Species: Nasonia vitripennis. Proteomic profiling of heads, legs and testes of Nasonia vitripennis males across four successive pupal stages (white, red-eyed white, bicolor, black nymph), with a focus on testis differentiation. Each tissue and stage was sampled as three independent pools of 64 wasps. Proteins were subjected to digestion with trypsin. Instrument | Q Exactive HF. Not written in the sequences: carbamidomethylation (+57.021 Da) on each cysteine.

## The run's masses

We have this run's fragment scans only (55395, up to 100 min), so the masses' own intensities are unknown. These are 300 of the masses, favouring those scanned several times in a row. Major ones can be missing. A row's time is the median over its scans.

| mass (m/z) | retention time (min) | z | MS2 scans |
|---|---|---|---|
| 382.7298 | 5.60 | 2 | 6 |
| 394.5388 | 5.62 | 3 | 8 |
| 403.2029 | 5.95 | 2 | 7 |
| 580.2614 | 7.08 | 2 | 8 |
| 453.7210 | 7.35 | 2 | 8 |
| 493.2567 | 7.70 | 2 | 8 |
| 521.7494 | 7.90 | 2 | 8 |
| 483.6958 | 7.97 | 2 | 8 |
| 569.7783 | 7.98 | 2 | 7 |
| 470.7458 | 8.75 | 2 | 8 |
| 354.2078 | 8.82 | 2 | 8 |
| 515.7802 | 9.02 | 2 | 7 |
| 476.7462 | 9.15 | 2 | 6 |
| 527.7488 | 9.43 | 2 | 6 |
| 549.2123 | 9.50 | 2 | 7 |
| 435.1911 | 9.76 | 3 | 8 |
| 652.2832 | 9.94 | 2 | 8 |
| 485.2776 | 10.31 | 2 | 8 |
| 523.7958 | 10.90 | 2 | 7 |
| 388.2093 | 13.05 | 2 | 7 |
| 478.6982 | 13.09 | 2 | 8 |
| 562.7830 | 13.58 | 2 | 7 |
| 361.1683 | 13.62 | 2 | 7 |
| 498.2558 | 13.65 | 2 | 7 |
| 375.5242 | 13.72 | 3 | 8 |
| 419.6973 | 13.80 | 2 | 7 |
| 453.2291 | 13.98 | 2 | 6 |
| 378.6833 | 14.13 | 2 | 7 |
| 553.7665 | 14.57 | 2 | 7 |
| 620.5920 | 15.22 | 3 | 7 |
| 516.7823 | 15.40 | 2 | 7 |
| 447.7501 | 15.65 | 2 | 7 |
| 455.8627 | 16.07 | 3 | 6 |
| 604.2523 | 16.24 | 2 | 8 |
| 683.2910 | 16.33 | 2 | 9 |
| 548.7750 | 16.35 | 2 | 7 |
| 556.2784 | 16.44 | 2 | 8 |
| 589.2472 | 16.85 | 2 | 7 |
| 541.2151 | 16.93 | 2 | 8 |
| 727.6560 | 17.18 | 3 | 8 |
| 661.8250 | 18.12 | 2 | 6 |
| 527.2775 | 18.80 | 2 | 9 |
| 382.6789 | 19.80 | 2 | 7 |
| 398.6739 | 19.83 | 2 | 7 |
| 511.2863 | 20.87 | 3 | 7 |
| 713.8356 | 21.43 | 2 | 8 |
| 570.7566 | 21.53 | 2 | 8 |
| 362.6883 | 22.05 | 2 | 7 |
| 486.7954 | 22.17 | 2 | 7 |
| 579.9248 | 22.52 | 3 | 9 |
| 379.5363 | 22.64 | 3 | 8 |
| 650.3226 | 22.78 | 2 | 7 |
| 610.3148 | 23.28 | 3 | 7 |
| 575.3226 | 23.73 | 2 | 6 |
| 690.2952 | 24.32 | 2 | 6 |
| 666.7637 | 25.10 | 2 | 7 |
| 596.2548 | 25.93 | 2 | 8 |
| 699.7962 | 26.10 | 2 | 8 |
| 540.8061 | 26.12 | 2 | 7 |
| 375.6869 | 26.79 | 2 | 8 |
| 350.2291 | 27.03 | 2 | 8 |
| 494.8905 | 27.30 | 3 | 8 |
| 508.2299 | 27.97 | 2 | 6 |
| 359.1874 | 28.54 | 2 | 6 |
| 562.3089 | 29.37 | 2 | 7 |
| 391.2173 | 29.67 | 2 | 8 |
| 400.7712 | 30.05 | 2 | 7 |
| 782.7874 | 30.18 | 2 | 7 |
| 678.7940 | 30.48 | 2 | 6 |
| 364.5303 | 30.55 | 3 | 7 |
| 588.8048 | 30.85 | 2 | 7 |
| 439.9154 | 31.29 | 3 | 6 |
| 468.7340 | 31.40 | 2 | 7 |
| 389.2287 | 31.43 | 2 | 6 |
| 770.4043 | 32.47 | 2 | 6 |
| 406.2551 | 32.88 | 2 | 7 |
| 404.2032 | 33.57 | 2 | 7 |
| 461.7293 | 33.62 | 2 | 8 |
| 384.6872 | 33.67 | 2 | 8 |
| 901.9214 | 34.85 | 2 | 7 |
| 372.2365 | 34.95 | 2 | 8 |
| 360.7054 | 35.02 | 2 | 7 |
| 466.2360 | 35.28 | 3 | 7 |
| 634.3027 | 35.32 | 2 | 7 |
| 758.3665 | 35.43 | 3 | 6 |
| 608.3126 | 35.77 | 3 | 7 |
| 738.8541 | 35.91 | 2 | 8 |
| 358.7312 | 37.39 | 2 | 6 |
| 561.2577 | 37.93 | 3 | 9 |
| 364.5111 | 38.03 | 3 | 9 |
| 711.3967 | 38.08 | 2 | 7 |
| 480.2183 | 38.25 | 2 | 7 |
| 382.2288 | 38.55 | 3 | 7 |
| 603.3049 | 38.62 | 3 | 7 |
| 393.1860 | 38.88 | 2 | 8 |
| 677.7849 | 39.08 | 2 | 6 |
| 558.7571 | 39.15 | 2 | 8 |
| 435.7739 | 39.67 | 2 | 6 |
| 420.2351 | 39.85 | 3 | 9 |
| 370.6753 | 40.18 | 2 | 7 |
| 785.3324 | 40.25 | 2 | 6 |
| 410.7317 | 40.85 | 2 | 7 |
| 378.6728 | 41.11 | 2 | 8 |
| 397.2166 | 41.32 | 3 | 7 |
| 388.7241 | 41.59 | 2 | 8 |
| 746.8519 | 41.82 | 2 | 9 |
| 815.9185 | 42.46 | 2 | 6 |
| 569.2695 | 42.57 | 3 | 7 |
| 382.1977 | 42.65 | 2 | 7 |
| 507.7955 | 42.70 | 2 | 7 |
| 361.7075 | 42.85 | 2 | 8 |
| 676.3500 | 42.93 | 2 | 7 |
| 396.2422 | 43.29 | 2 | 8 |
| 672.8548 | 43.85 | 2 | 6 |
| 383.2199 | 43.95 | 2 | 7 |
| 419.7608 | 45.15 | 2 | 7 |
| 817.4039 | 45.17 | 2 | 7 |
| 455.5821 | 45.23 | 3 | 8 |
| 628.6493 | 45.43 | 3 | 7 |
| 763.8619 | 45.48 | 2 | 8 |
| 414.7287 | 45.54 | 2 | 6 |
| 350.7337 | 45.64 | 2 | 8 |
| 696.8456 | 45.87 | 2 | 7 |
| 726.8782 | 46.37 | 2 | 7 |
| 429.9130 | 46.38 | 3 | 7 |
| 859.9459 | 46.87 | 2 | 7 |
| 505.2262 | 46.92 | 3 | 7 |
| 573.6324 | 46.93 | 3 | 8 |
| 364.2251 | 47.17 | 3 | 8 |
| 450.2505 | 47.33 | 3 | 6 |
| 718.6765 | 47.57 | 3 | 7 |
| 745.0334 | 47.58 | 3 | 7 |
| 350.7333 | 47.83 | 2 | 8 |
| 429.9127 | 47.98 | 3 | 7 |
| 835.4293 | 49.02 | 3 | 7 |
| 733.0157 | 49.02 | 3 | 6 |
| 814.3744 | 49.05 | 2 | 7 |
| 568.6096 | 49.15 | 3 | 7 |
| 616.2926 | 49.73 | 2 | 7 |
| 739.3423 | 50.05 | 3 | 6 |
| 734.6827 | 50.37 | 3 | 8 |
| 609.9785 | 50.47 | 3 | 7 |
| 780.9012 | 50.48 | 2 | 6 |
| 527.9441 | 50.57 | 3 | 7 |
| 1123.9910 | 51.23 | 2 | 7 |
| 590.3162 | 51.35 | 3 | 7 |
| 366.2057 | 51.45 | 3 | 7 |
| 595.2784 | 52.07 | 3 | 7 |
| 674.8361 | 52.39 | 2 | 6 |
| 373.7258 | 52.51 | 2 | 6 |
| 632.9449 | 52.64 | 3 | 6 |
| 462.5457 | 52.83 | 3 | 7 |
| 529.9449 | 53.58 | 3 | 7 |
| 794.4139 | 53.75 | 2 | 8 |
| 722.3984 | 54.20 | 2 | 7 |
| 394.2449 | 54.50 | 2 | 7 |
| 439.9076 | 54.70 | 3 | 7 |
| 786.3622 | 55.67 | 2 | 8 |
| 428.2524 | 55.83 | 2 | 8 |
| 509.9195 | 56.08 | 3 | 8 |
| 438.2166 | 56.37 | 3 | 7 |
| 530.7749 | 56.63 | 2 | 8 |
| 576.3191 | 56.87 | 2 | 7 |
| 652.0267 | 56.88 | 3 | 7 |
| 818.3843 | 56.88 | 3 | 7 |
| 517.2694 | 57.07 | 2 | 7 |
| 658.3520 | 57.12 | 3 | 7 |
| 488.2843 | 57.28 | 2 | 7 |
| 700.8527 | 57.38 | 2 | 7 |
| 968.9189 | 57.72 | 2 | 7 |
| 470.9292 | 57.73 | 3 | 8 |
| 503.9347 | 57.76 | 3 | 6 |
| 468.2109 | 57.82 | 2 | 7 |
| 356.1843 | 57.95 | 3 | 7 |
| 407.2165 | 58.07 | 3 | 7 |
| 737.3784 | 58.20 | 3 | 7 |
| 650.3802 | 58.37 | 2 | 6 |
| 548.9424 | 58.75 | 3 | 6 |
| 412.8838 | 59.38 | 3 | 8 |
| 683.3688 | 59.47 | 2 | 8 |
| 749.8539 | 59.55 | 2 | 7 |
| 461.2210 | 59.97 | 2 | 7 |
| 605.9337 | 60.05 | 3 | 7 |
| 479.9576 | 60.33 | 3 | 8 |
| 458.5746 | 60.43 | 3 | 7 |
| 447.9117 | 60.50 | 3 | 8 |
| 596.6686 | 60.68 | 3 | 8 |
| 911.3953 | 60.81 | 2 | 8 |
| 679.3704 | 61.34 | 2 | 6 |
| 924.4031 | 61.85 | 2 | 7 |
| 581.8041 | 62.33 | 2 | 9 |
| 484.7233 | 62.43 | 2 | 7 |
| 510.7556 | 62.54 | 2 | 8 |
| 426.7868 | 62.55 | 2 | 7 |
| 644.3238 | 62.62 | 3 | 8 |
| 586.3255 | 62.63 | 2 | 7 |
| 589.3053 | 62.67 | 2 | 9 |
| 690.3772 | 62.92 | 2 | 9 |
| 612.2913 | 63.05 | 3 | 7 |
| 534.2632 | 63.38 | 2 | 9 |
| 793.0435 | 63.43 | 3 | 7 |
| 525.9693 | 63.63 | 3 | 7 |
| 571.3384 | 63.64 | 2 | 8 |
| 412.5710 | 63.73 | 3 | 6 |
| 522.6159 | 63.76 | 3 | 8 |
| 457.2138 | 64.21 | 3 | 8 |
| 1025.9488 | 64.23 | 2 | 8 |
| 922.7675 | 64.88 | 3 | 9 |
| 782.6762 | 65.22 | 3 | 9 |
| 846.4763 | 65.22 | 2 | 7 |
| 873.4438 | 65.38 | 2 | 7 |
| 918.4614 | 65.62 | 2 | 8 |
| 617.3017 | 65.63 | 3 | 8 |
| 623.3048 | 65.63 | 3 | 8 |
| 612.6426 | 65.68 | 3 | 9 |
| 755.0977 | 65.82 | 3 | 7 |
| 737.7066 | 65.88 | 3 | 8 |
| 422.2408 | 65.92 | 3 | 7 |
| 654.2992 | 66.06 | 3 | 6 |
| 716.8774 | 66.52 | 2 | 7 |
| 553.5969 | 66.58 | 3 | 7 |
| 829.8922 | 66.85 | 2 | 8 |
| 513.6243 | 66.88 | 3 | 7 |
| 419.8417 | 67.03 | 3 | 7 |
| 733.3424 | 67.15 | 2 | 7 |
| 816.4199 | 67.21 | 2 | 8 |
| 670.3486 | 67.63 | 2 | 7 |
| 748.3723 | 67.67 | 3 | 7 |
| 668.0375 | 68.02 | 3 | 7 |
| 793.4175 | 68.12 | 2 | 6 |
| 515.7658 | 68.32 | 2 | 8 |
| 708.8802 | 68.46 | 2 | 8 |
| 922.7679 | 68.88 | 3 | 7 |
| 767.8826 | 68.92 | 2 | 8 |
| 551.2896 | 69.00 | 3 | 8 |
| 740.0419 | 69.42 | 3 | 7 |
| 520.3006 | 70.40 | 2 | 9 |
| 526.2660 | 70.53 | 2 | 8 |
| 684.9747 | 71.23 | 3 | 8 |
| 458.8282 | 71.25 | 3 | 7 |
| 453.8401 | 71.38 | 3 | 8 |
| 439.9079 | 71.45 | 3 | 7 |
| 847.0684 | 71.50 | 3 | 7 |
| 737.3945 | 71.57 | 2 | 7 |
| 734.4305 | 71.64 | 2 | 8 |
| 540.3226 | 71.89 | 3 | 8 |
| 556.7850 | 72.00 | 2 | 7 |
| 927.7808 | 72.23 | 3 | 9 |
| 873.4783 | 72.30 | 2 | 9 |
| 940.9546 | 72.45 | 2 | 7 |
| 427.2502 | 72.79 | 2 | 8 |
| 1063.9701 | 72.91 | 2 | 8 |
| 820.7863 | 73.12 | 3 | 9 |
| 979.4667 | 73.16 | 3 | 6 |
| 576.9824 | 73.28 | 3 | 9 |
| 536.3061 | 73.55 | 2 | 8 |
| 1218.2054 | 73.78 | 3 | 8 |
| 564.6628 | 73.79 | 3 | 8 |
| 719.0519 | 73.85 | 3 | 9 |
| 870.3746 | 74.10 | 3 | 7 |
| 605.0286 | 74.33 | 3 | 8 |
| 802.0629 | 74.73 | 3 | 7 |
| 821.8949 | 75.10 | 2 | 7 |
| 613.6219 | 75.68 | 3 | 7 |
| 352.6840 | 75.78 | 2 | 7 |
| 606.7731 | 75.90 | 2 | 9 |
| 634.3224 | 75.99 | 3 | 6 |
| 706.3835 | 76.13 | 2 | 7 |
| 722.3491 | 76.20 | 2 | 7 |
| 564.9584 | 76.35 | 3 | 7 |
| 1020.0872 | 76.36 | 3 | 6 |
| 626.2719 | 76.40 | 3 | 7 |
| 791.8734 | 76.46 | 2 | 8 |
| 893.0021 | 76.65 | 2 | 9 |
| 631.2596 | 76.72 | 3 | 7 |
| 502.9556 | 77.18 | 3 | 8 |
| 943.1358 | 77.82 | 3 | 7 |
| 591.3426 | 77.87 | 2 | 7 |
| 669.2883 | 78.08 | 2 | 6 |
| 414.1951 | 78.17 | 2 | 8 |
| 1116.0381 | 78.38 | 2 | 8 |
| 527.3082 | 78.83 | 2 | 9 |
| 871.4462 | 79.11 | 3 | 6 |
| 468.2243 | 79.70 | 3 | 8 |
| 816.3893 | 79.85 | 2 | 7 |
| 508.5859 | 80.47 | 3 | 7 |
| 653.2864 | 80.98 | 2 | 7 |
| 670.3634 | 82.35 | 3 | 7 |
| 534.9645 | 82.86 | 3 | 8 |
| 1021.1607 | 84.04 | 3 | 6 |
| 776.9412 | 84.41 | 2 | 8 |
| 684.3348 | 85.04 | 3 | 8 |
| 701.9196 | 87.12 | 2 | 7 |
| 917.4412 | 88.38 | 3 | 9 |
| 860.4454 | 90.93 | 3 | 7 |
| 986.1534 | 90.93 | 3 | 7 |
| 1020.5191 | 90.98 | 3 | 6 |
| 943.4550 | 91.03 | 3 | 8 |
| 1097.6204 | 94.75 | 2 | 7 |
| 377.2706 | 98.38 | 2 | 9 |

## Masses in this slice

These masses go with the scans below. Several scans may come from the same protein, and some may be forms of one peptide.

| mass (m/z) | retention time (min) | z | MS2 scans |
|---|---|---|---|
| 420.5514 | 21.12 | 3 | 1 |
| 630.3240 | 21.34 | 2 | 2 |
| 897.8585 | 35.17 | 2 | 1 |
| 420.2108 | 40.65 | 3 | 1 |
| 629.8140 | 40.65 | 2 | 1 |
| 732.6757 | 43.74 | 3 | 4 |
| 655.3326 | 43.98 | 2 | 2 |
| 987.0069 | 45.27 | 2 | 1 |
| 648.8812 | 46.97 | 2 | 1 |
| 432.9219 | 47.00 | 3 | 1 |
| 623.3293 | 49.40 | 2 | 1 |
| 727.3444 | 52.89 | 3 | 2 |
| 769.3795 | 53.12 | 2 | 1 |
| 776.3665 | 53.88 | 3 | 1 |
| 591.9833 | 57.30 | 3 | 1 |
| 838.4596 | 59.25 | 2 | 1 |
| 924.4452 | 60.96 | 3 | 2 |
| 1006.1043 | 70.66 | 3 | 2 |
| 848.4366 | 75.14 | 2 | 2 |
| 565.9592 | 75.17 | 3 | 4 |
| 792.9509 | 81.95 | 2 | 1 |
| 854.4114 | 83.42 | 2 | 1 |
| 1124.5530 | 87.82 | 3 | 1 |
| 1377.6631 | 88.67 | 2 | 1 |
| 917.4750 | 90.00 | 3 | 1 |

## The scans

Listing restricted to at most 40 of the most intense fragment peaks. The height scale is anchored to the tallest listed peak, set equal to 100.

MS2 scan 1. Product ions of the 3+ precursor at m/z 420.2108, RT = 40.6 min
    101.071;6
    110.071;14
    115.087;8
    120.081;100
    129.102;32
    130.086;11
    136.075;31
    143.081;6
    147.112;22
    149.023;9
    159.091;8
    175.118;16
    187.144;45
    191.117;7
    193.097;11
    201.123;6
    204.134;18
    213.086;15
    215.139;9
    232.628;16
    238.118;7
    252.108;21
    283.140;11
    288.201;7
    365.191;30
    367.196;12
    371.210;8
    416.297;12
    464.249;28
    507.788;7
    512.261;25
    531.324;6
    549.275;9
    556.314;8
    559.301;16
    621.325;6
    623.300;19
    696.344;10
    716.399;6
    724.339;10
Fragment matches: {"147.112": "y1 +K", "204.134": "y2 +G", "367.196": "y3 +Y", "464.249": "y4 +P", "232.628": "y4++", "252.108": "b2 +NH", "365.191": "b3 +I", "512.261": "b4 +F", "724.339": "b6 +PD", "129.102": "y1-H2O", "130.086": "y1-NH3", "696.344": "a6", "213.086": "internal PD", "110.071": "immonium H", "120.081": "immonium F", "136.075": "immonium Y"}
Candidates, best first:
1. NHIFPDAPYGK (0.99)

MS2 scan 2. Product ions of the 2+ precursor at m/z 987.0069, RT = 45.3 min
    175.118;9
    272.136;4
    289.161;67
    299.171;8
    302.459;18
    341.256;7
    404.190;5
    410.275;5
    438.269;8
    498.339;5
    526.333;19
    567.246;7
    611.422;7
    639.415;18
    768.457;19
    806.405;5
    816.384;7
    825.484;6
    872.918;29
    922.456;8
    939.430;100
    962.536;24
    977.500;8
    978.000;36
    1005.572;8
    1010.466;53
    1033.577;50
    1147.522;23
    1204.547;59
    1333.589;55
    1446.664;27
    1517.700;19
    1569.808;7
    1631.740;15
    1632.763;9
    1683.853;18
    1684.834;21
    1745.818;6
Fragment matches: -
Candidates, best first: unknown
Seems to contain ions of: KVLNAIEGHAPFQYDNR, 2+, precursor 986.51. Ions: y1 175.118, y2 289.161, b3 341.256, y3 404.190, b5 526.333, b6 639.415, b7 768.457, b8 825.484, y7 939.430, b9 962.536, y8 1010.466, b10 1033.577, y9 1147.522, y10 1204.547, y11 1333.589, b15 1683.853

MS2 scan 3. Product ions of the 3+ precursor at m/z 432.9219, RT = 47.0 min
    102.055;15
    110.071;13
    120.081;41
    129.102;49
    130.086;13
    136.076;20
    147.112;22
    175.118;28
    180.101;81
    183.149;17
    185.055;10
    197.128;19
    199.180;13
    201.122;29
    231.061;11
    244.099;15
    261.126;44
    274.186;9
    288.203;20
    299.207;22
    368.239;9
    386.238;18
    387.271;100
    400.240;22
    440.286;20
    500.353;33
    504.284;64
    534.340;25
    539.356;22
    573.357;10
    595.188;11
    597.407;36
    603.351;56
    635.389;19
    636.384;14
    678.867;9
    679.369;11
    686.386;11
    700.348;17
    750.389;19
Fragment matches: {"175.118": "y1 +R", "288.203": "y2 +I", "387.271": "y3 +V", "500.353": "y4 +I", "597.407": "y5 +P", "299.207": "y5++", "700.348": "b6", "102.055": "immonium E"}
Candidates, best first:
1. IKVDDEPIVIR (0.99)

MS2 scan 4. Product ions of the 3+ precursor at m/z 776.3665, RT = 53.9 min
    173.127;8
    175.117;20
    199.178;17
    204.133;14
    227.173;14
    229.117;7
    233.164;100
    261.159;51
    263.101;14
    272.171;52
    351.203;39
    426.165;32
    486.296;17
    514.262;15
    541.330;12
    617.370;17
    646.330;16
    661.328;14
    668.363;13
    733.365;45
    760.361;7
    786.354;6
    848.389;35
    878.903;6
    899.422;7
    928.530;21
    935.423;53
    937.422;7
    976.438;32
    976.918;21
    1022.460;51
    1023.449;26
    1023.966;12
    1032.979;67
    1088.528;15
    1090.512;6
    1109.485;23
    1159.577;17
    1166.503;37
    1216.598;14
Fragment matches: -
Candidates, best first: no confident match
Seems to contain ions of: FLLSRPVDCAGSSSDSCTLPR, 3+, precursor 775.70. Ions: y1 175.117, b2 261.159, y2 272.171, y5 646.330, y6 733.365, y7 848.389, b8 928.530, y8 935.423, y9 1022.460, y10 1109.485

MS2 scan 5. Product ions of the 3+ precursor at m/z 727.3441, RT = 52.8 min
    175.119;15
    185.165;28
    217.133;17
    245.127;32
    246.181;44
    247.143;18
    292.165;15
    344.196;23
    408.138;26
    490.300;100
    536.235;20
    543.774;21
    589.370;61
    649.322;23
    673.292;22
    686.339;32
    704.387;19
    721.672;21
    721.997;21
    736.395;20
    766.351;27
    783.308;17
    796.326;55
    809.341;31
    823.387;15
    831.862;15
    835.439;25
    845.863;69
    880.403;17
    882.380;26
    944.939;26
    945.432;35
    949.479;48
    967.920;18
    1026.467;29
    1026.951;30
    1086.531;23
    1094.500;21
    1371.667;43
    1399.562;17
Fragment matches: {"246.181": "y2 +VK", "490.300": "y4 +PF", "589.370": "y5 +V", "704.387": "y6 +D", "835.439": "y7 +M", "949.479": "y8 +N", "1086.531": "y9 +H", "543.774": "y9++", "1371.667": "y12 +PST", "686.339": "y12++", "766.351": "y13++ +C", "880.403": "y15++ +DI", "944.939": "y16++ +E", "1026.467": "y17++ +Y", "292.165": "b2 +KY", "536.235": "b4 +ED", "649.322": "b5 +I", "809.341": "b6 +C", "1094.500": "b9 +PST", "673.292": "b11++ +HN", "796.326": "b13++ +MD", "845.863": "b14++ +V", "967.920": "b16++ +PF", "721.672": "precursor-NH3+++", "217.133": "internal PF-CO", "245.127": "internal PF", "247.143": "internal FV", "344.196": "internal VPF", "408.138": "internal YED"}
Candidates, best first:
1. KYEDICPSTHNMDVPFVK (0.99)

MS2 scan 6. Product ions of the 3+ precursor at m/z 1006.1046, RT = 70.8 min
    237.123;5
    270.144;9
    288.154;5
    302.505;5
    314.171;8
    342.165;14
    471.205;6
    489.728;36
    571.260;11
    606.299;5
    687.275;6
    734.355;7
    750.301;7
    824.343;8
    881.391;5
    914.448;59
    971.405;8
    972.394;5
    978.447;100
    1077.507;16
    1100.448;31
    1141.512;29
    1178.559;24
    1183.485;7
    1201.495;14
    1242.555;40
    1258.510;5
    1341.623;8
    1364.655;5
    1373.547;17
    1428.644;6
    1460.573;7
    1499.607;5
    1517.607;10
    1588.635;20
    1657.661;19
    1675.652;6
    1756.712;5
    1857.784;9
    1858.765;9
Fragment matches: {"606.299": "y5", "734.355": "y6 +Q", "881.391": "y7 +M(+15.99)", "978.447": "y8 +P", "489.728": "y8++", "1141.512": "y9 +Y", "571.260": "y9++", "1242.555": "y10 +T", "1341.623": "y11 +V", "1428.644": "y12 +S", "342.165": "b3 +(+42.01)-ADI", "471.205": "b4 +E", "687.275": "b6 +DT", "824.343": "b7 +H", "971.405": "b8 +F", "1100.448": "b9 +E", "1201.495": "b10 +T", "1258.510": "b11 +G", "1373.547": "b12 +D", "1460.573": "b13 +S", "1517.607": "b14 +G", "1588.635": "b15 +A", "1675.652": "b16 +S", "914.448": "y8-CH4SO", "1077.507": "y9-CH4SO", "1178.559": "y10-CH4SO", "1364.655": "y12-CH4SO", "1183.485": "b10-H2O", "1499.607": "b14-H2O", "750.301": "b14-H2O++", "1657.661": "b16-H2O", "1756.712": "b17-H2O", "1857.784": "b18-H2O", "314.171": "a3", "270.144": "internal SVT-H2O", "288.154": "internal SVT"}
Candidates, best first:
1. (+42.01)-ADIEDTHFETGDSGASVTYPM(+15.99)QCSALR (0.99)

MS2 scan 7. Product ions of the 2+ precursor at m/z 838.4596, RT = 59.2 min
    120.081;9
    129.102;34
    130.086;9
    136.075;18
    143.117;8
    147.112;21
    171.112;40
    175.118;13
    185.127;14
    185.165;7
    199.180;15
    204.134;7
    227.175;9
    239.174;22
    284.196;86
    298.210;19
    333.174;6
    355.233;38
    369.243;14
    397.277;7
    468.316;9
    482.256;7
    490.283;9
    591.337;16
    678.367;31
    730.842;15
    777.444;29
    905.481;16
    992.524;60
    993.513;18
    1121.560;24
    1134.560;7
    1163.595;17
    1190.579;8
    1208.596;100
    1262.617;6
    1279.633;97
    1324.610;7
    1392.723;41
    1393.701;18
Fragment matches: {"147.112": "y1 +K", "490.283": "y4 +TLE", "591.337": "y5 +T", "678.367": "y6 +S", "777.444": "y7 +V", "905.481": "y8 +Q", "992.524": "y9 +S", "1121.560": "y10 +E", "1208.596": "y11 +S", "1279.633": "y12 +A", "1392.723": "y13 +L", "171.112": "b2 +VA", "284.196": "b3 +I", "397.277": "b4 +L", "468.316": "b5 +A", "129.102": "y1-H2O", "130.086": "y1-NH3", "1190.579": "y11-H2O", "1262.617": "y12-NH3", "143.117": "a2", "185.127": "internal AI", "199.180": "internal IL-CO", "227.175": "internal IL", "298.210": "internal AIL"}
Candidates, best first:
1. VAILASESQVSTTLEK (0.99)

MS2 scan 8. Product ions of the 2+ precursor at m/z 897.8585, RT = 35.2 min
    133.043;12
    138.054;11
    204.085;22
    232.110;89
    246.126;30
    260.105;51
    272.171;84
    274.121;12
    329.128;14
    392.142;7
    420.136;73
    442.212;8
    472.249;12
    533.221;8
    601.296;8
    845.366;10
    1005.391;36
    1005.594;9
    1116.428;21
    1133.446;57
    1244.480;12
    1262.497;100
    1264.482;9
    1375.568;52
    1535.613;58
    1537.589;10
Fragment matches: {"272.171": "y2 +PR", "472.249": "y4 +AE", "601.296": "y5 +E", "845.366": "y7 +DE", "1005.391": "y8 +C", "1133.446": "y9 +Q", "1262.497": "y10 +E", "1375.568": "y11 +I", "1535.613": "y12 +C", "260.105": "b2 +CV", "420.136": "b3 +C", "533.221": "b4 +I", "1116.428": "y9-NH3", "1244.480": "y10-H2O", "133.043": "a1", "232.110": "a2", "392.142": "a3", "246.126": "internal CI-CO", "274.121": "internal CI"}
Candidates, best first:
1. CVCIEQCDEEAEPR (0.99)

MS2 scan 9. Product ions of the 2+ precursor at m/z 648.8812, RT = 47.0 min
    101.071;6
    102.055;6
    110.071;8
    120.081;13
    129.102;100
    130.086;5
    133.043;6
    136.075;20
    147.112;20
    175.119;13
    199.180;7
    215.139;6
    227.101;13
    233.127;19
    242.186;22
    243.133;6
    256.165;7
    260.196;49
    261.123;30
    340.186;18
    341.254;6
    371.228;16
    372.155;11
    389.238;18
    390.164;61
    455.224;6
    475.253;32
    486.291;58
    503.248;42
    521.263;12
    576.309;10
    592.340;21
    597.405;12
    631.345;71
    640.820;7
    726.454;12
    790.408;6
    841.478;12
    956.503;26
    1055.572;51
Fragment matches: {"175.119": "y1 +R", "597.405": "y5", "726.454": "y6 +E", "841.478": "y7 +D", "956.503": "y8 +D", "1055.572": "y9 +V", "592.340": "y10++ +K", "242.186": "b2 +IK", "341.254": "b3 +V", "340.186": "internal EPI", "102.055": "immonium E"}
Candidates, best first:
1. IKVDDEPIVIR (0.99)

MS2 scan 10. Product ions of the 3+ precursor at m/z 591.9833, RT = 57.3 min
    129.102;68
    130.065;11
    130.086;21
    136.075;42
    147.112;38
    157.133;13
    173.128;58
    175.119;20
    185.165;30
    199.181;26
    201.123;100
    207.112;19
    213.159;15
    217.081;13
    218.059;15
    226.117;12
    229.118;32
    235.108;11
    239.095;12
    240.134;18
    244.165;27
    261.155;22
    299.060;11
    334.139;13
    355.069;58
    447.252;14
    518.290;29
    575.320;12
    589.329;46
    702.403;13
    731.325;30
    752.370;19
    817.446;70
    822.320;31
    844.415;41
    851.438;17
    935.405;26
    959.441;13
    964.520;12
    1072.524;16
Fragment matches: {"147.112": "y1 +K", "261.155": "y2 +N", "447.252": "y4 +SV", "518.290": "y5 +A", "589.329": "y6 +A", "702.403": "y7 +I", "817.446": "y8 +D", "731.325": "b7", "844.415": "b8 +L", "1072.524": "b10 +LD", "129.102": "y1-H2O", "130.086": "y1-NH3", "226.117": "b2-NH3"}
Candidates, best first:
1. NKTESGNLLDIAASVNK (0.99)

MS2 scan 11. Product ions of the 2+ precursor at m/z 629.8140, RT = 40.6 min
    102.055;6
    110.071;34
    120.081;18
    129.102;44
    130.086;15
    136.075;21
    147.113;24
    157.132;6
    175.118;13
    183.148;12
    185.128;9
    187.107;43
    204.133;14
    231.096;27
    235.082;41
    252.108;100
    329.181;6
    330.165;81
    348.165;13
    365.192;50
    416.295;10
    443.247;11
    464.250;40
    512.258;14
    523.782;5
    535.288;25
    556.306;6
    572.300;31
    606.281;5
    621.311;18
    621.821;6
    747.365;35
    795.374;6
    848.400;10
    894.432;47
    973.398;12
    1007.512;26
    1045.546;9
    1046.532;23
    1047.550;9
Same neutral mass as scan 1, at another charge and at about the same time. Shared peaks include scan 1's b2, b3, b4, y1, y2 and y4.
Fragment matches: {"147.113": "y1 +K", "204.133": "y2 +G", "464.250": "y4 +PY", "535.288": "y5 +A", "747.365": "y7 +PD", "894.432": "y8 +F", "1007.512": "y9 +I", "252.108": "b2 +NH", "365.192": "b3 +I", "512.258": "b4 +F", "795.374": "b7 +PDA", "129.102": "y1-H2O", "130.086": "y1-NH3", "187.107": "y2-NH3", "235.082": "b2-NH3", "348.165": "b3-NH3", "110.071": "immonium H", "120.081": "immonium F", "136.075": "immonium Y"}
Candidates, best first:
1. NHIFPDAPYGK (0.99)

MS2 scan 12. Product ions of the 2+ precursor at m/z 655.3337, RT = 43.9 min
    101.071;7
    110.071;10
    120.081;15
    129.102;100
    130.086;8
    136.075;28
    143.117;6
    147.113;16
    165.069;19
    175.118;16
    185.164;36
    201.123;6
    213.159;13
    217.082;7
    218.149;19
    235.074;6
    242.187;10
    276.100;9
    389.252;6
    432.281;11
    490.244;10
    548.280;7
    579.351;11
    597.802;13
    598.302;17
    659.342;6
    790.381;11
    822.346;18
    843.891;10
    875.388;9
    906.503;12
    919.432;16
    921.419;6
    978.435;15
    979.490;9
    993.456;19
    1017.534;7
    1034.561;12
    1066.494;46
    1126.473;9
Fragment matches: {"147.113": "y1 +K", "218.149": "y2 +A", "432.281": "y4 +TI", "579.351": "y5 +F", "906.503": "y8 +NNV", "1034.561": "y9 +Q", "276.100": "b2 +M(+15.99)Q", "129.102": "y1-H2O", "130.086": "y1-NH3", "201.123": "y2-NH3", "1017.534": "y9-NH3", "101.071": "immonium Q", "120.081": "immonium F"}
Candidates, best first:
1. M(+15.99)QQNNVFTIAK (0.99)

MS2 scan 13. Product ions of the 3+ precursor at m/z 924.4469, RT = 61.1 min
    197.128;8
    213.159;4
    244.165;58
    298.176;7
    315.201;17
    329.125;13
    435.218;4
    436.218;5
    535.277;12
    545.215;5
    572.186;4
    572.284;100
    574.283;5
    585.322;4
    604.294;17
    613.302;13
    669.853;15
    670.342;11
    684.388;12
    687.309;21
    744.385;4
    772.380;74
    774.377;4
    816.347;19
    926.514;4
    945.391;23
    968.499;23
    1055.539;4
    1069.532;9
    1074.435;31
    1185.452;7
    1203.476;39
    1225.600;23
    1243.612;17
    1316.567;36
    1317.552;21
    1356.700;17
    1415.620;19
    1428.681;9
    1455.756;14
Fragment matches: {"244.165": "y2 +PK", "572.284": "y5 +PCA", "687.309": "y6 +D", "816.347": "y7 +E", "945.391": "y8 +E", "1074.435": "y9 +E", "1203.476": "y10 +E", "1316.567": "y11 +L", "1415.620": "y12 +V", "315.201": "b3 +KVS", "772.380": "b7", "435.218": "b8++ +P", "968.499": "b9 +V", "1069.532": "b10 +T", "535.277": "b10++", "1243.612": "b12 +SS", "1356.700": "b13 +I", "1455.756": "b14 +V", "1185.452": "y10-H2O", "298.176": "b3-NH3", "1225.600": "b12-H2O", "613.302": "b12-H2O++", "669.853": "b13-H2O++", "670.342": "b13-NH3++", "744.385": "a7", "197.128": "internal VP", "213.159": "internal IV", "329.125": "internal PCA", "585.322": "internal PVTSSI"}
Candidates, best first:
1. KVSNDEVPVTSSIVLEEEEDPCAPK (0.99)

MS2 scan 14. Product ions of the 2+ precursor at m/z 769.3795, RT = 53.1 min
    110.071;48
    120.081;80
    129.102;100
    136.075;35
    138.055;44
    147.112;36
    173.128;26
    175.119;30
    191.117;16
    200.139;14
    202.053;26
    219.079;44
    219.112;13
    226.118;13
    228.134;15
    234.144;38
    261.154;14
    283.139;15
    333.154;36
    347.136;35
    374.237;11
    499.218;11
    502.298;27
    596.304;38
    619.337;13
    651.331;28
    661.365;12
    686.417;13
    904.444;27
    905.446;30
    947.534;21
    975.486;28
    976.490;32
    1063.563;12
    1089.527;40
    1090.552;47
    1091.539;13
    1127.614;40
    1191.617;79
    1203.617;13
Fragment matches: {"147.112": "y1 +K", "261.154": "y2 +N", "374.237": "y3 +L", "502.298": "y4 +Q", "686.417": "y6 +AI", "947.534": "y9 +GGF", "1191.617": "y11 +PM(+15.99)", "596.304": "y11++", "219.079": "b2 +AM(+15.99)", "347.136": "b3 +Q", "129.102": "y1-H2O", "1127.614": "y11-CH4SO", "283.139": "b3-CH4SO", "333.154": "internal GGFA", "120.081": "immonium F"}
Candidates, best first:
1. AM(+15.99)QPM(+15.99)GGFAIQLNK (0.99)

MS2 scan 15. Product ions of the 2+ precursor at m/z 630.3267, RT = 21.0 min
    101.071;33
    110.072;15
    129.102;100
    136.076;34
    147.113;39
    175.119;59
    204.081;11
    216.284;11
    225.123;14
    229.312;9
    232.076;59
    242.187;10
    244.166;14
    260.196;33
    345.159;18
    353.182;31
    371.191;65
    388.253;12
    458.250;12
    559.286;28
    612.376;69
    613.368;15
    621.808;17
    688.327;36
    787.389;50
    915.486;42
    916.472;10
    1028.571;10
Fragment matches: {"175.119": "y1 +R", "559.286": "y5", "688.327": "y6 +E", "787.389": "y7 +V", "915.486": "y8 +K", "458.250": "y8++", "1028.571": "y9 +I", "232.076": "b2 +CA", "345.159": "b3 +I", "204.081": "a2", "621.808": "precursor-NH3++"}
Candidates, best first:
1. CAIKVEPSAER (0.99)

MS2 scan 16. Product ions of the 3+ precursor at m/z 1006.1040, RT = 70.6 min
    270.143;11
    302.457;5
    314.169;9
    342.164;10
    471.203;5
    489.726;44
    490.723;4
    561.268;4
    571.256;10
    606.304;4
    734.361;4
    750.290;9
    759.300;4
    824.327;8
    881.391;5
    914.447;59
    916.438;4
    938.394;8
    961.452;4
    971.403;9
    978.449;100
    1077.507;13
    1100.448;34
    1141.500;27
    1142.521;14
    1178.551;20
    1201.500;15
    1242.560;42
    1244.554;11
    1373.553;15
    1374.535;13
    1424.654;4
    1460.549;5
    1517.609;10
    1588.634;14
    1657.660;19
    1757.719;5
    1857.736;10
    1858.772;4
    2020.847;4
Same precursor as scan 6 and at about the same time. Recurring here: scan 6's y5, y6, y7, y8, y8++, y9, y9++ and y10.
Fragment matches: {"606.304": "y5", "734.361": "y6 +Q", "881.391": "y7 +M(+15.99)", "978.449": "y8 +P", "489.726": "y8++", "1141.500": "y9 +Y", "571.256": "y9++", "1242.560": "y10 +T", "342.164": "b3 +(+42.01)-ADI", "471.203": "b4 +E", "824.327": "b7 +DTH", "971.403": "b8 +F", "1100.448": "b9 +E", "1201.500": "b10 +T", "1373.553": "b12 +GD", "1517.609": "b14 +SG", "759.300": "b14++", "1588.634": "b15 +A", "938.394": "b18++ +SVT", "914.447": "y8-CH4SO", "1077.507": "y9-CH4SO", "1178.551": "y10-CH4SO", "750.290": "b14-H2O++", "1657.660": "b16-H2O", "2020.847": "b19-H2O", "314.169": "a3"}
Candidates, best first:
1. (+42.01)-ADIEDTHFETGDSGASVTYPM(+15.99)QCSALR (0.99)

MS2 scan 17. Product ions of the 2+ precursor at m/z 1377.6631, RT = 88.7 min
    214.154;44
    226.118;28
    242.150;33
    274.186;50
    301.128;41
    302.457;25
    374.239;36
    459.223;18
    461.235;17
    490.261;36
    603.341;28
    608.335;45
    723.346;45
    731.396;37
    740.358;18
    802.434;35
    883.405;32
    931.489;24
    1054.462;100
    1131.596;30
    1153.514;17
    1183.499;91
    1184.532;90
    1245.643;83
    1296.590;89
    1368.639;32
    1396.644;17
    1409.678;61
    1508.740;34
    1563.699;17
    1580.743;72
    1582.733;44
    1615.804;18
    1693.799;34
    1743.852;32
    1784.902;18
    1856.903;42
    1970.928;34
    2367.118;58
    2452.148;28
Fragment matches: -
Candidates, best first: no peptide assigned

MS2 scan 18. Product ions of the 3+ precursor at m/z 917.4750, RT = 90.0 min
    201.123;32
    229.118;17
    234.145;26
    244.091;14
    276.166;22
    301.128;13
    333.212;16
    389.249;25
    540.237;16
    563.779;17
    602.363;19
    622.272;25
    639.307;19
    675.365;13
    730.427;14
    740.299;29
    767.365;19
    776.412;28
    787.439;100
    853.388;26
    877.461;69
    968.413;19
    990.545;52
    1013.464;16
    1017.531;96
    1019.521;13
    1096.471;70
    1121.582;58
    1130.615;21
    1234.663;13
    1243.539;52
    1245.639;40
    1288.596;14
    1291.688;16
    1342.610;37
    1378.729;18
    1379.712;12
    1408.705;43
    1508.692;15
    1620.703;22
Fragment matches: {"234.145": "y2 +SK", "333.212": "y3 +V", "675.365": "y6 +DQV", "776.412": "y7 +T", "877.461": "y8 +T", "990.545": "y9 +L", "1121.582": "y10 +M", "1234.663": "y11 +I", "1291.688": "y12 +G", "1378.729": "y13 +S", "229.118": "b2 +DI", "639.307": "b6", "201.123": "a2", "540.237": "internal PAQNE"}
Candidates, best first:
1. DIPAQNEVQYTLSGIMLTTDQVVSK (0.90)
Probable co-eluting peptide: HYFYELDQFVYDITEGQNVITR, 3+, precursor 917.44. Ions: y2 276.166, b2 301.128, y3 389.249, y5 602.363, b5 740.299, y7 787.439, b6 853.388, b7 968.413, y9 1017.531, b8 1096.471, y10 1130.615, b9 1243.539, y11 1245.639, b10 1342.610, y12 1408.705, b12 1620.703

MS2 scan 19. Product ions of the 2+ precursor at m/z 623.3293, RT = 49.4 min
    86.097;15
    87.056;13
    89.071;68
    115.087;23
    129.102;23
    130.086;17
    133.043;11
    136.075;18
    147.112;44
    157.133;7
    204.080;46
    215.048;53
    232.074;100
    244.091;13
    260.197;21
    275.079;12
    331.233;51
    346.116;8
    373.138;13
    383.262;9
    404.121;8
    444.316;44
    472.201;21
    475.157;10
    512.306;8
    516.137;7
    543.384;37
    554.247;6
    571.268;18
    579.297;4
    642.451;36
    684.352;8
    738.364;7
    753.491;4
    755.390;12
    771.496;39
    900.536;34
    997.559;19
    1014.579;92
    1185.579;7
Fragment matches: {"147.112": "y1 +K", "260.197": "y2 +I", "331.233": "y3 +A", "444.316": "y4 +I", "543.384": "y5 +V", "642.451": "y6 +V", "771.496": "y7 +E", "900.536": "y8 +E", "1014.579": "y9 +N", "232.074": "b2 +AC", "346.116": "b3 +N", "475.157": "b4 +E", "129.102": "y1-H2O", "130.086": "y1-NH3", "753.491": "y7-H2O", "997.559": "y9-NH3", "579.297": "y10-NH3++", "204.080": "a2", "244.091": "internal NE", "275.079": "internal CN", "383.262": "internal VVIA", "404.121": "internal CNE", "472.201": "internal NEEV", "86.097": "immonium L/I", "87.056": "immonium N", "133.043": "immonium C(cam)"}
Candidates, best first:
1. ACNEEVVIAIK (0.99)

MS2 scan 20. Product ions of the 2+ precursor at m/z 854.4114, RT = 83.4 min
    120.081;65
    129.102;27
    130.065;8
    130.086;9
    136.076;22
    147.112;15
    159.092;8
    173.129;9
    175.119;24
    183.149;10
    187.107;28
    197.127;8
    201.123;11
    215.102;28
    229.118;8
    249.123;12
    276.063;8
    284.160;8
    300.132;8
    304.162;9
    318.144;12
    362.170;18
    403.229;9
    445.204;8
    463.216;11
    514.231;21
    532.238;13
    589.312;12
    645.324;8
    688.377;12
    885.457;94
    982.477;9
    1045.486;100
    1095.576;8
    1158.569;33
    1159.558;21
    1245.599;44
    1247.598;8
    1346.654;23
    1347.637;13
Fragment matches: {"175.119": "y1 +R", "304.162": "y2 +E", "403.229": "y3 +V", "589.312": "y4 +W", "885.457": "y7 +PQA", "1045.486": "y8 +C", "1158.569": "y9 +I", "1245.599": "y10 +S", "1346.654": "y11 +T", "215.102": "b2 +DV", "362.170": "b3 +F", "463.216": "b4 +T", "445.204": "b4-H2O", "532.238": "b5-H2O", "645.324": "b6-H2O", "187.107": "a2", "173.129": "internal SI-CO", "201.123": "internal SI", "229.118": "internal VE", "249.123": "internal FT", "120.081": "immonium F", "159.092": "immonium W"}
Candidates, best first:
1. DVFTSICPQAWVER (0.99)

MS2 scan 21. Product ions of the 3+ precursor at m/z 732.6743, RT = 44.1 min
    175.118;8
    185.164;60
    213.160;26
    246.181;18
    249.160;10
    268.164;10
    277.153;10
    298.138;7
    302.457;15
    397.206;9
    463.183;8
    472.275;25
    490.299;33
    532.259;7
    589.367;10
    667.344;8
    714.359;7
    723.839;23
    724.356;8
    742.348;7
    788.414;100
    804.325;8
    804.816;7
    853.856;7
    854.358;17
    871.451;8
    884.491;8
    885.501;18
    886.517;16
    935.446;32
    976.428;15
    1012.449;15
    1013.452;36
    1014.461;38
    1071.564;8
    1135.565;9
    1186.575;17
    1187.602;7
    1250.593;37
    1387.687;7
Relative to scan 5, this peptide measures about 15.99 Da heavier. Recurring here: that scan's y2, y4 and y5. Shifted by that mass, divided by the ion's charge: scan 5's b13++ to 804.325, b14++ to 853.856.
Fragment matches: {"246.181": "y2 +VK", "490.299": "y4 +PF", "589.367": "y5 +V", "804.325": "b13++", "853.856": "b14++ +V"}
Candidates, best first:
1. KYEDICPSTHNM(+15.99)DVPFVK (0.60)

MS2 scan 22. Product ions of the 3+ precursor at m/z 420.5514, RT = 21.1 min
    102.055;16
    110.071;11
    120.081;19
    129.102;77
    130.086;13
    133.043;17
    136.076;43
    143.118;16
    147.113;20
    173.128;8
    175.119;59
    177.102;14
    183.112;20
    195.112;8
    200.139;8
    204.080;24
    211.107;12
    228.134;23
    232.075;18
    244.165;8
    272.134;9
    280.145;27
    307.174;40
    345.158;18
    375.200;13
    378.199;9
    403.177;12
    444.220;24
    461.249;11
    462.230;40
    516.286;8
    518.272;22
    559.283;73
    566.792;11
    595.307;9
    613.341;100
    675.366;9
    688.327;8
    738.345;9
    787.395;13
The same neutral mass as scan 15, in a different charge state and at about the same time. Recurring here: that scan's b2, b3, y1, y5, y6 and y7.
Fragment matches: {"175.119": "y1 +R", "375.200": "y3 +AE", "462.230": "y4 +S", "559.283": "y5 +P", "280.145": "y5++", "688.327": "y6 +E", "787.395": "y7 +V", "232.075": "b2 +CA", "345.158": "b3 +I", "444.220": "y4-H2O", "133.043": "a1", "204.080": "a2", "102.055": "immonium E"}
Candidates, best first:
1. CAIKVEPSAER (0.99)

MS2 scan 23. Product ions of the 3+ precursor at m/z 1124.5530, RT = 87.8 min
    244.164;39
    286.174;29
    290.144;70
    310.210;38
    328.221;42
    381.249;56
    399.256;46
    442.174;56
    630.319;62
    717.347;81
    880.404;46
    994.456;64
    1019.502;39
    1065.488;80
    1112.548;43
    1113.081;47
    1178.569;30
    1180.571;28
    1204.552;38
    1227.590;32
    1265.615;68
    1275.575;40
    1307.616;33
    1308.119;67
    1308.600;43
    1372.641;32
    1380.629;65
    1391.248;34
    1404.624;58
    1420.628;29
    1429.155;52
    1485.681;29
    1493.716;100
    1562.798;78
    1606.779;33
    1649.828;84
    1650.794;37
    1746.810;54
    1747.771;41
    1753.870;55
Fragment matches: {"290.144": "y2 +DR", "630.319": "y5 +PKD", "717.347": "y6 +S", "880.404": "y7 +Y", "994.456": "y8 +N", "1065.488": "y9 +A", "1178.569": "y10 +L", "1265.615": "y11 +S", "1380.629": "y12 +D", "1493.716": "y13 +L", "1606.779": "y14 +I", "1753.870": "y15 +F", "1019.502": "y18++ +GQV", "1112.548": "y19++ +W", "1227.590": "y21++ +TE", "1307.616": "y22++ +C", "1429.155": "y24++ +NE", "1485.681": "y25++ +L", "328.221": "b3 +LLT", "399.256": "b4 +A", "1420.628": "y24-NH3++", "310.210": "b3-H2O", "381.249": "b4-H2O", "286.174": "internal LTA", "1308.119": "y22++ iso1"}
Candidates, best first:
1. LLTALNECTEWGQVFILDSLANYSPKDDR at M+3 (0.95)

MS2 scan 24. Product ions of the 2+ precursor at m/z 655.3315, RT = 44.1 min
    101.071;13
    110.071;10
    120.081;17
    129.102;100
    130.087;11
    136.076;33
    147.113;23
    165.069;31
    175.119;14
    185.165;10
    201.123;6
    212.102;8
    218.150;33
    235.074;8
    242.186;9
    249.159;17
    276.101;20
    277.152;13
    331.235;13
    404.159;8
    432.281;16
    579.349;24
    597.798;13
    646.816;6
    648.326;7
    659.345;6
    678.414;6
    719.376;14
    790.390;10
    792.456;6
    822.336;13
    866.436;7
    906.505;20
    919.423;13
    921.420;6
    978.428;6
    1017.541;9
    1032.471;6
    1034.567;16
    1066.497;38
The same precursor as scan 12 and at about the same time. The peaks in common include that scan's b2, y1, y2, y4, y5, y8 and y9.
Fragment matches: {"147.113": "y1 +K", "218.150": "y2 +A", "331.235": "y3 +I", "432.281": "y4 +T", "579.349": "y5 +F", "678.414": "y6 +V", "792.456": "y7 +N", "906.505": "y8 +N", "1034.567": "y9 +Q", "276.101": "b2 +M(+15.99)Q", "404.159": "b3 +Q", "129.102": "y1-H2O", "130.087": "y1-NH3", "201.123": "y2-NH3", "1017.541": "y9-NH3", "212.102": "b2-CH4SO", "646.816": "precursor-NH3++", "101.071": "immonium Q", "120.081": "immonium F"}
Candidates, best first:
1. M(+15.99)QQNNVFTIAK (0.99)

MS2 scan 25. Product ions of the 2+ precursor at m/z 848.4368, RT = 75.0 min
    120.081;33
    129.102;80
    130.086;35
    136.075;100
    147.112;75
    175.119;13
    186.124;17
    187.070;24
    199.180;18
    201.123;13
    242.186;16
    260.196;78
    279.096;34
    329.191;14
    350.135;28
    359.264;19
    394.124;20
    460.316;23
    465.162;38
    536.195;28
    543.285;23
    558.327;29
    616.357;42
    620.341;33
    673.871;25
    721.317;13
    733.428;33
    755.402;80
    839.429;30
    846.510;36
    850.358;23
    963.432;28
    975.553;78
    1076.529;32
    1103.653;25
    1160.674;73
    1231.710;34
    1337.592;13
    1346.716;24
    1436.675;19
Fragment matches: {"147.112": "y1 +K", "260.196": "y2 +L", "359.264": "y3 +V", "460.316": "y4 +T", "620.341": "y5 +C", "733.428": "y6 +L", "846.510": "y7 +L", "975.553": "y8 +E", "1103.653": "y9 +K", "1160.674": "y10 +G", "1231.710": "y11 +A", "616.357": "y11++", "1346.716": "y12 +D", "673.871": "y12++", "755.402": "y13++ +Y", "187.070": "b2 +AD", "350.135": "b3 +Y", "465.162": "b4 +D", "536.195": "b5 +A", "721.317": "b7 +GK", "850.358": "b8 +E", "963.432": "b9 +L", "1076.529": "b10 +L", "1337.592": "b12 +CT", "1436.675": "b13 +V", "129.102": "y1-H2O", "130.086": "y1-NH3", "242.186": "y2-H2O", "839.429": "precursor-H2O++", "186.124": "internal GK", "201.123": "internal TV", "279.096": "internal DY", "394.124": "internal DYD", "136.075": "immonium Y"}
Candidates, best first:
1. ADYDAGKELLCTVLK (0.99)

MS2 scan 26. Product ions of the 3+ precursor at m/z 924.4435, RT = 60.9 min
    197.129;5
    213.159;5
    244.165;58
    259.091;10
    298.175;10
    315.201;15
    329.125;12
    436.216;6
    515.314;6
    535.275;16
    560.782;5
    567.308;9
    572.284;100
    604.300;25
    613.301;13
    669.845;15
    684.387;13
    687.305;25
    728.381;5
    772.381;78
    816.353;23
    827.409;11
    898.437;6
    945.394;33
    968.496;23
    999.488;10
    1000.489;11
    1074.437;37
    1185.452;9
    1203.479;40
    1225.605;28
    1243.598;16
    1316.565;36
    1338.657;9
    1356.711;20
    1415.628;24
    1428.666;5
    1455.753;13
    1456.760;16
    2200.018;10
Same precursor as scan 13 and at about the same time. The peaks in common include that scan's y5, y6, y7, y8, y9, y10, y11 and y12.
Fragment matches: {"244.165": "y2 +PK", "572.284": "y5 +PCA", "687.305": "y6 +D", "816.353": "y7 +E", "945.394": "y8 +E", "1074.437": "y9 +E", "1203.479": "y10 +E", "1316.565": "y11 +L", "1415.628": "y12 +V", "1000.489": "y18++", "315.201": "b3 +KVS", "772.381": "b7", "968.496": "b9 +PV", "535.275": "b10++ +T", "1243.598": "b12 +SS", "1356.711": "b13 +I", "1455.753": "b14 +V", "728.381": "b14++", "2200.018": "b20", "1185.452": "y10-H2O", "298.175": "b3-NH3", "1225.605": "b12-H2O", "613.301": "b12-H2O++", "669.845": "b13-H2O++", "197.129": "internal VP", "213.159": "internal IV", "259.091": "internal EE", "329.125": "internal PCA", "1456.760": "b14 iso1"}
Candidates, best first:
1. KVSNDEVPVTSSIVLEEEEDPCAPK (0.90)

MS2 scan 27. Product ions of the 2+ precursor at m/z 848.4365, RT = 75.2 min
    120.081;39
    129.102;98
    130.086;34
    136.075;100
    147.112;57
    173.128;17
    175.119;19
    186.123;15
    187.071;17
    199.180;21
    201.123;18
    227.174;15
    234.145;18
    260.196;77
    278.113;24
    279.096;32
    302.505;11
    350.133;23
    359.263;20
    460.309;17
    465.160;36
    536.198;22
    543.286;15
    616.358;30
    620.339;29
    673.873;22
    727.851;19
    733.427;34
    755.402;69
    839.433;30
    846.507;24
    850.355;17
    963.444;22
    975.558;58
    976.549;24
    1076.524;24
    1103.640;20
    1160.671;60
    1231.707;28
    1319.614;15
The same precursor as scan 25 and at about the same time. The peaks in common include scan 25's y7, y8, y9, y10, y11, y11++, y12++ and y13++.
Fragment matches: {"147.112": "y1 +K", "260.196": "y2 +L", "359.263": "y3 +V", "460.309": "y4 +T", "620.339": "y5 +C", "733.427": "y6 +L", "846.507": "y7 +L", "975.558": "y8 +E", "1103.640": "y9 +K", "1160.671": "y10 +G", "1231.707": "y11 +A", "616.358": "y11++", "673.873": "y12++ +D", "755.402": "y13++ +Y", "187.071": "b2 +AD", "350.133": "b3 +Y", "465.160": "b4 +D", "536.198": "b5 +A", "850.355": "b8 +GKE", "963.444": "b9 +L", "1076.524": "b10 +L", "129.102": "y1-H2O", "130.086": "y1-NH3", "839.433": "precursor-H2O++", "173.128": "internal TV-CO", "186.123": "internal GK", "199.180": "internal LL-CO", "201.123": "internal TV", "227.174": "internal LL", "279.096": "internal DY", "136.075": "immonium Y"}
Candidates, best first:
1. ADYDAGKELLCTVLK (0.99)

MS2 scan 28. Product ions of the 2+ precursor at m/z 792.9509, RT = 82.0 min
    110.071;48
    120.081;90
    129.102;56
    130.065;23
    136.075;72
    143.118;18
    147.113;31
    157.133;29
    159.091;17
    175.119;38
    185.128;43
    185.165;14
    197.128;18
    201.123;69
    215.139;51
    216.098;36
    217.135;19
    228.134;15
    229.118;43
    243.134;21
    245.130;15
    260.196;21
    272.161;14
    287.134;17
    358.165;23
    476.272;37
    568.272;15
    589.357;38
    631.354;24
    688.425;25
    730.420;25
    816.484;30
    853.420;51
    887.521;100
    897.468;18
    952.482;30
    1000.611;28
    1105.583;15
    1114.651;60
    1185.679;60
Fragment matches: {"147.113": "y1 +K", "260.196": "y2 +L", "476.272": "y4 +SE", "589.357": "y5 +L", "688.425": "y6 +V", "816.484": "y7 +Q", "887.521": "y8 +A", "1000.611": "y9 +I", "1114.651": "y10 +N", "1185.679": "y11 +A", "185.128": "b2 +LA", "272.161": "b3 +S", "897.468": "b9", "129.102": "y1-H2O", "568.272": "b6-NH3", "157.133": "a2", "287.134": "internal ASQ"}
Candidates, best first:
1. LASQANIAQVLSELK (0.99)

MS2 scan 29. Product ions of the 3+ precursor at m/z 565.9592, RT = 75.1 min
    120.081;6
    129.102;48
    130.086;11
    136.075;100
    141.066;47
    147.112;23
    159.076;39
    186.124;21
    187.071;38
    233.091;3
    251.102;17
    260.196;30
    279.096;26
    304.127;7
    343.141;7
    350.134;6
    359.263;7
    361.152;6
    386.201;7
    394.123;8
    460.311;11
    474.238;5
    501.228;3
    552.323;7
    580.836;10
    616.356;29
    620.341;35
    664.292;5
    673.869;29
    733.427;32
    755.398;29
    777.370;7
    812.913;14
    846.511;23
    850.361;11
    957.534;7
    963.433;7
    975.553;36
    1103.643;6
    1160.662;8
The same neutral mass as scan 27, at another charge and at about the same time. Recurring here: that scan's y6, y7, y8, y9, y10, y11++, y12++ and y13++.
Fragment matches: {"147.112": "y1 +K", "260.196": "y2 +L", "359.263": "y3 +V", "460.311": "y4 +T", "620.341": "y5 +C", "733.427": "y6 +L", "846.511": "y7 +L", "975.553": "y8 +E", "1103.643": "y9 +K", "552.323": "y9++", "1160.662": "y10 +G", "580.836": "y10++", "616.356": "y11++ +A", "673.869": "y12++ +D", "755.398": "y13++ +Y", "812.913": "y14++ +D", "187.071": "b2 +AD", "350.134": "b3 +Y", "850.361": "b8", "963.433": "b9 +L", "129.102": "y1-H2O", "130.086": "y1-NH3", "957.534": "y8-H2O", "159.076": "a2", "186.124": "internal GK", "251.102": "internal DY-CO", "279.096": "internal DY", "343.141": "internal CTV-H2O", "361.152": "internal CTV", "386.201": "internal AGKE", "394.123": "internal DYD", "474.238": "internal LCTV", "136.075": "immonium Y"}
Candidates, best first:
1. ADYDAGKELLCTVLK (0.99)

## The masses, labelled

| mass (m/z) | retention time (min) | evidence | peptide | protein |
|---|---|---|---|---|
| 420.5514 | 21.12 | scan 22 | CAIKVEPSAER | AP complex subunit beta (A0A7M7IQT8) |
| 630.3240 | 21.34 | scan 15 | CAIKVEPSAER | AP complex subunit beta (A0A7M7IQT8) |
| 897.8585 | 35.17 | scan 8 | CVCIEQCDEEAEPR | SPARC/Testican calcium-binding domain-containing protein (A0A7M7QVK5) |
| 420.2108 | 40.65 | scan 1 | NHIFPDAPYGK | Cytochrome c oxidase subunit VIb (A0A7M7LNL4) |
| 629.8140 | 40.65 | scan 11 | NHIFPDAPYGK | Cytochrome c oxidase subunit VIb (A0A7M7LNL4) |
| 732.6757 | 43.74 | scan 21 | KYEDICPSTHNM(+15.99)DVPFVK (uncertain) | Eukaryotic translation initiation factor 5A (K7IUS7), if the peptide is right |
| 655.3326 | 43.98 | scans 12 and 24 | M(+15.99)QQNNVFTIAK | AP complex subunit beta (A0A7M7IQT8) |
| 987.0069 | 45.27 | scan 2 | not assigned | - |
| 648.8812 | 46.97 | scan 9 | IKVDDEPIVIR | Cytochrome c oxidase subunit VIb (A0A7M7LNL4) |
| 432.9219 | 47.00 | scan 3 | IKVDDEPIVIR | Cytochrome c oxidase subunit VIb (A0A7M7LNL4) |
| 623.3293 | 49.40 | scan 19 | ACNEEVVIAIK | Eukaryotic translation initiation factor 5A (K7IUS7) |
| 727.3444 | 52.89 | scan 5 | KYEDICPSTHNMDVPFVK | Eukaryotic translation initiation factor 5A (K7IUS7) |
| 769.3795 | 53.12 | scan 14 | AM(+15.99)QPM(+15.99)GGFAIQLNK | AP complex subunit beta (A0A7M7IQT8) |
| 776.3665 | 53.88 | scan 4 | not assigned | - |
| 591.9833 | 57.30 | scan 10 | NKTESGNLLDIAASVNK | Uncharacterized protein (A0A7M6W8J7) |
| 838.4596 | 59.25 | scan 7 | VAILASESQVSTTLEK | Uncharacterized protein (A0A7M6W8J7) |
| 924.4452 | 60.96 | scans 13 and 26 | KVSNDEVPVTSSIVLEEEEDPCAPK | Cytochrome c oxidase subunit VIb (A0A7M7LNL4) |
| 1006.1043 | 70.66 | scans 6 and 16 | (+42.01)-ADIEDTHFETGDSGASVTYPM(+15.99)QCSALR | Eukaryotic translation initiation factor 5A (K7IUS7) |
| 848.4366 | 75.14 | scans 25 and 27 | ADYDAGKELLCTVLK | Eukaryotic translation initiation factor 5A (K7IUS7) |
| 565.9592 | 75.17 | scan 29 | ADYDAGKELLCTVLK | Eukaryotic translation initiation factor 5A (K7IUS7) |
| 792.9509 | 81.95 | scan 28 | LASQANIAQVLSELK | AP complex subunit beta (A0A7M7IQT8) |
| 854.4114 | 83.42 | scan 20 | DVFTSICPQAWVER | Cytochrome c oxidase subunit VIb (A0A7M7LNL4) |
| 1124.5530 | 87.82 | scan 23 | LLTALNECTEWGQVFILDSLANYSPKDDR at M+3 | AP complex subunit beta (A0A7M7IQT8) |
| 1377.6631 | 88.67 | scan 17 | not assigned | - |
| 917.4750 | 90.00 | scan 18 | DIPAQNEVQYTLSGIMLTTDQVVSK | AP complex subunit beta (A0A7M7IQT8) |

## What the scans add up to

- Scans 1, 3, 9, 11, 13, 20 and 26: 4 peptides of Cytochrome c oxidase subunit VIb (A0A7M7LNL4). These scans cover residues 25-60, 103-116 and 132-142 of its 144 residues.
- Scans 5, 6, 16, 19, 25, 27 and 29: 4 peptides of Eukaryotic translation initiation factor 5A (100115070, K7IUS7). These scans cover residues 2-28, 70-87 and 128-153 of its 160 residues. Scan 21 may belong here too.
- Scans 7 and 10: 2 peptides of Uncharacterized protein (A0A7M6W8J7). These scans cover residues 450-465 and 568-584 of its 658 residues.
- Scans 12, 14, 15, 18, 22, 23, 24 and 28: 6 peptides of AP complex subunit beta (A0A7M7IQT8). These scans cover residues 217-245, 355-369, 390-400, 739-752 and 836-871 of its 930 residues.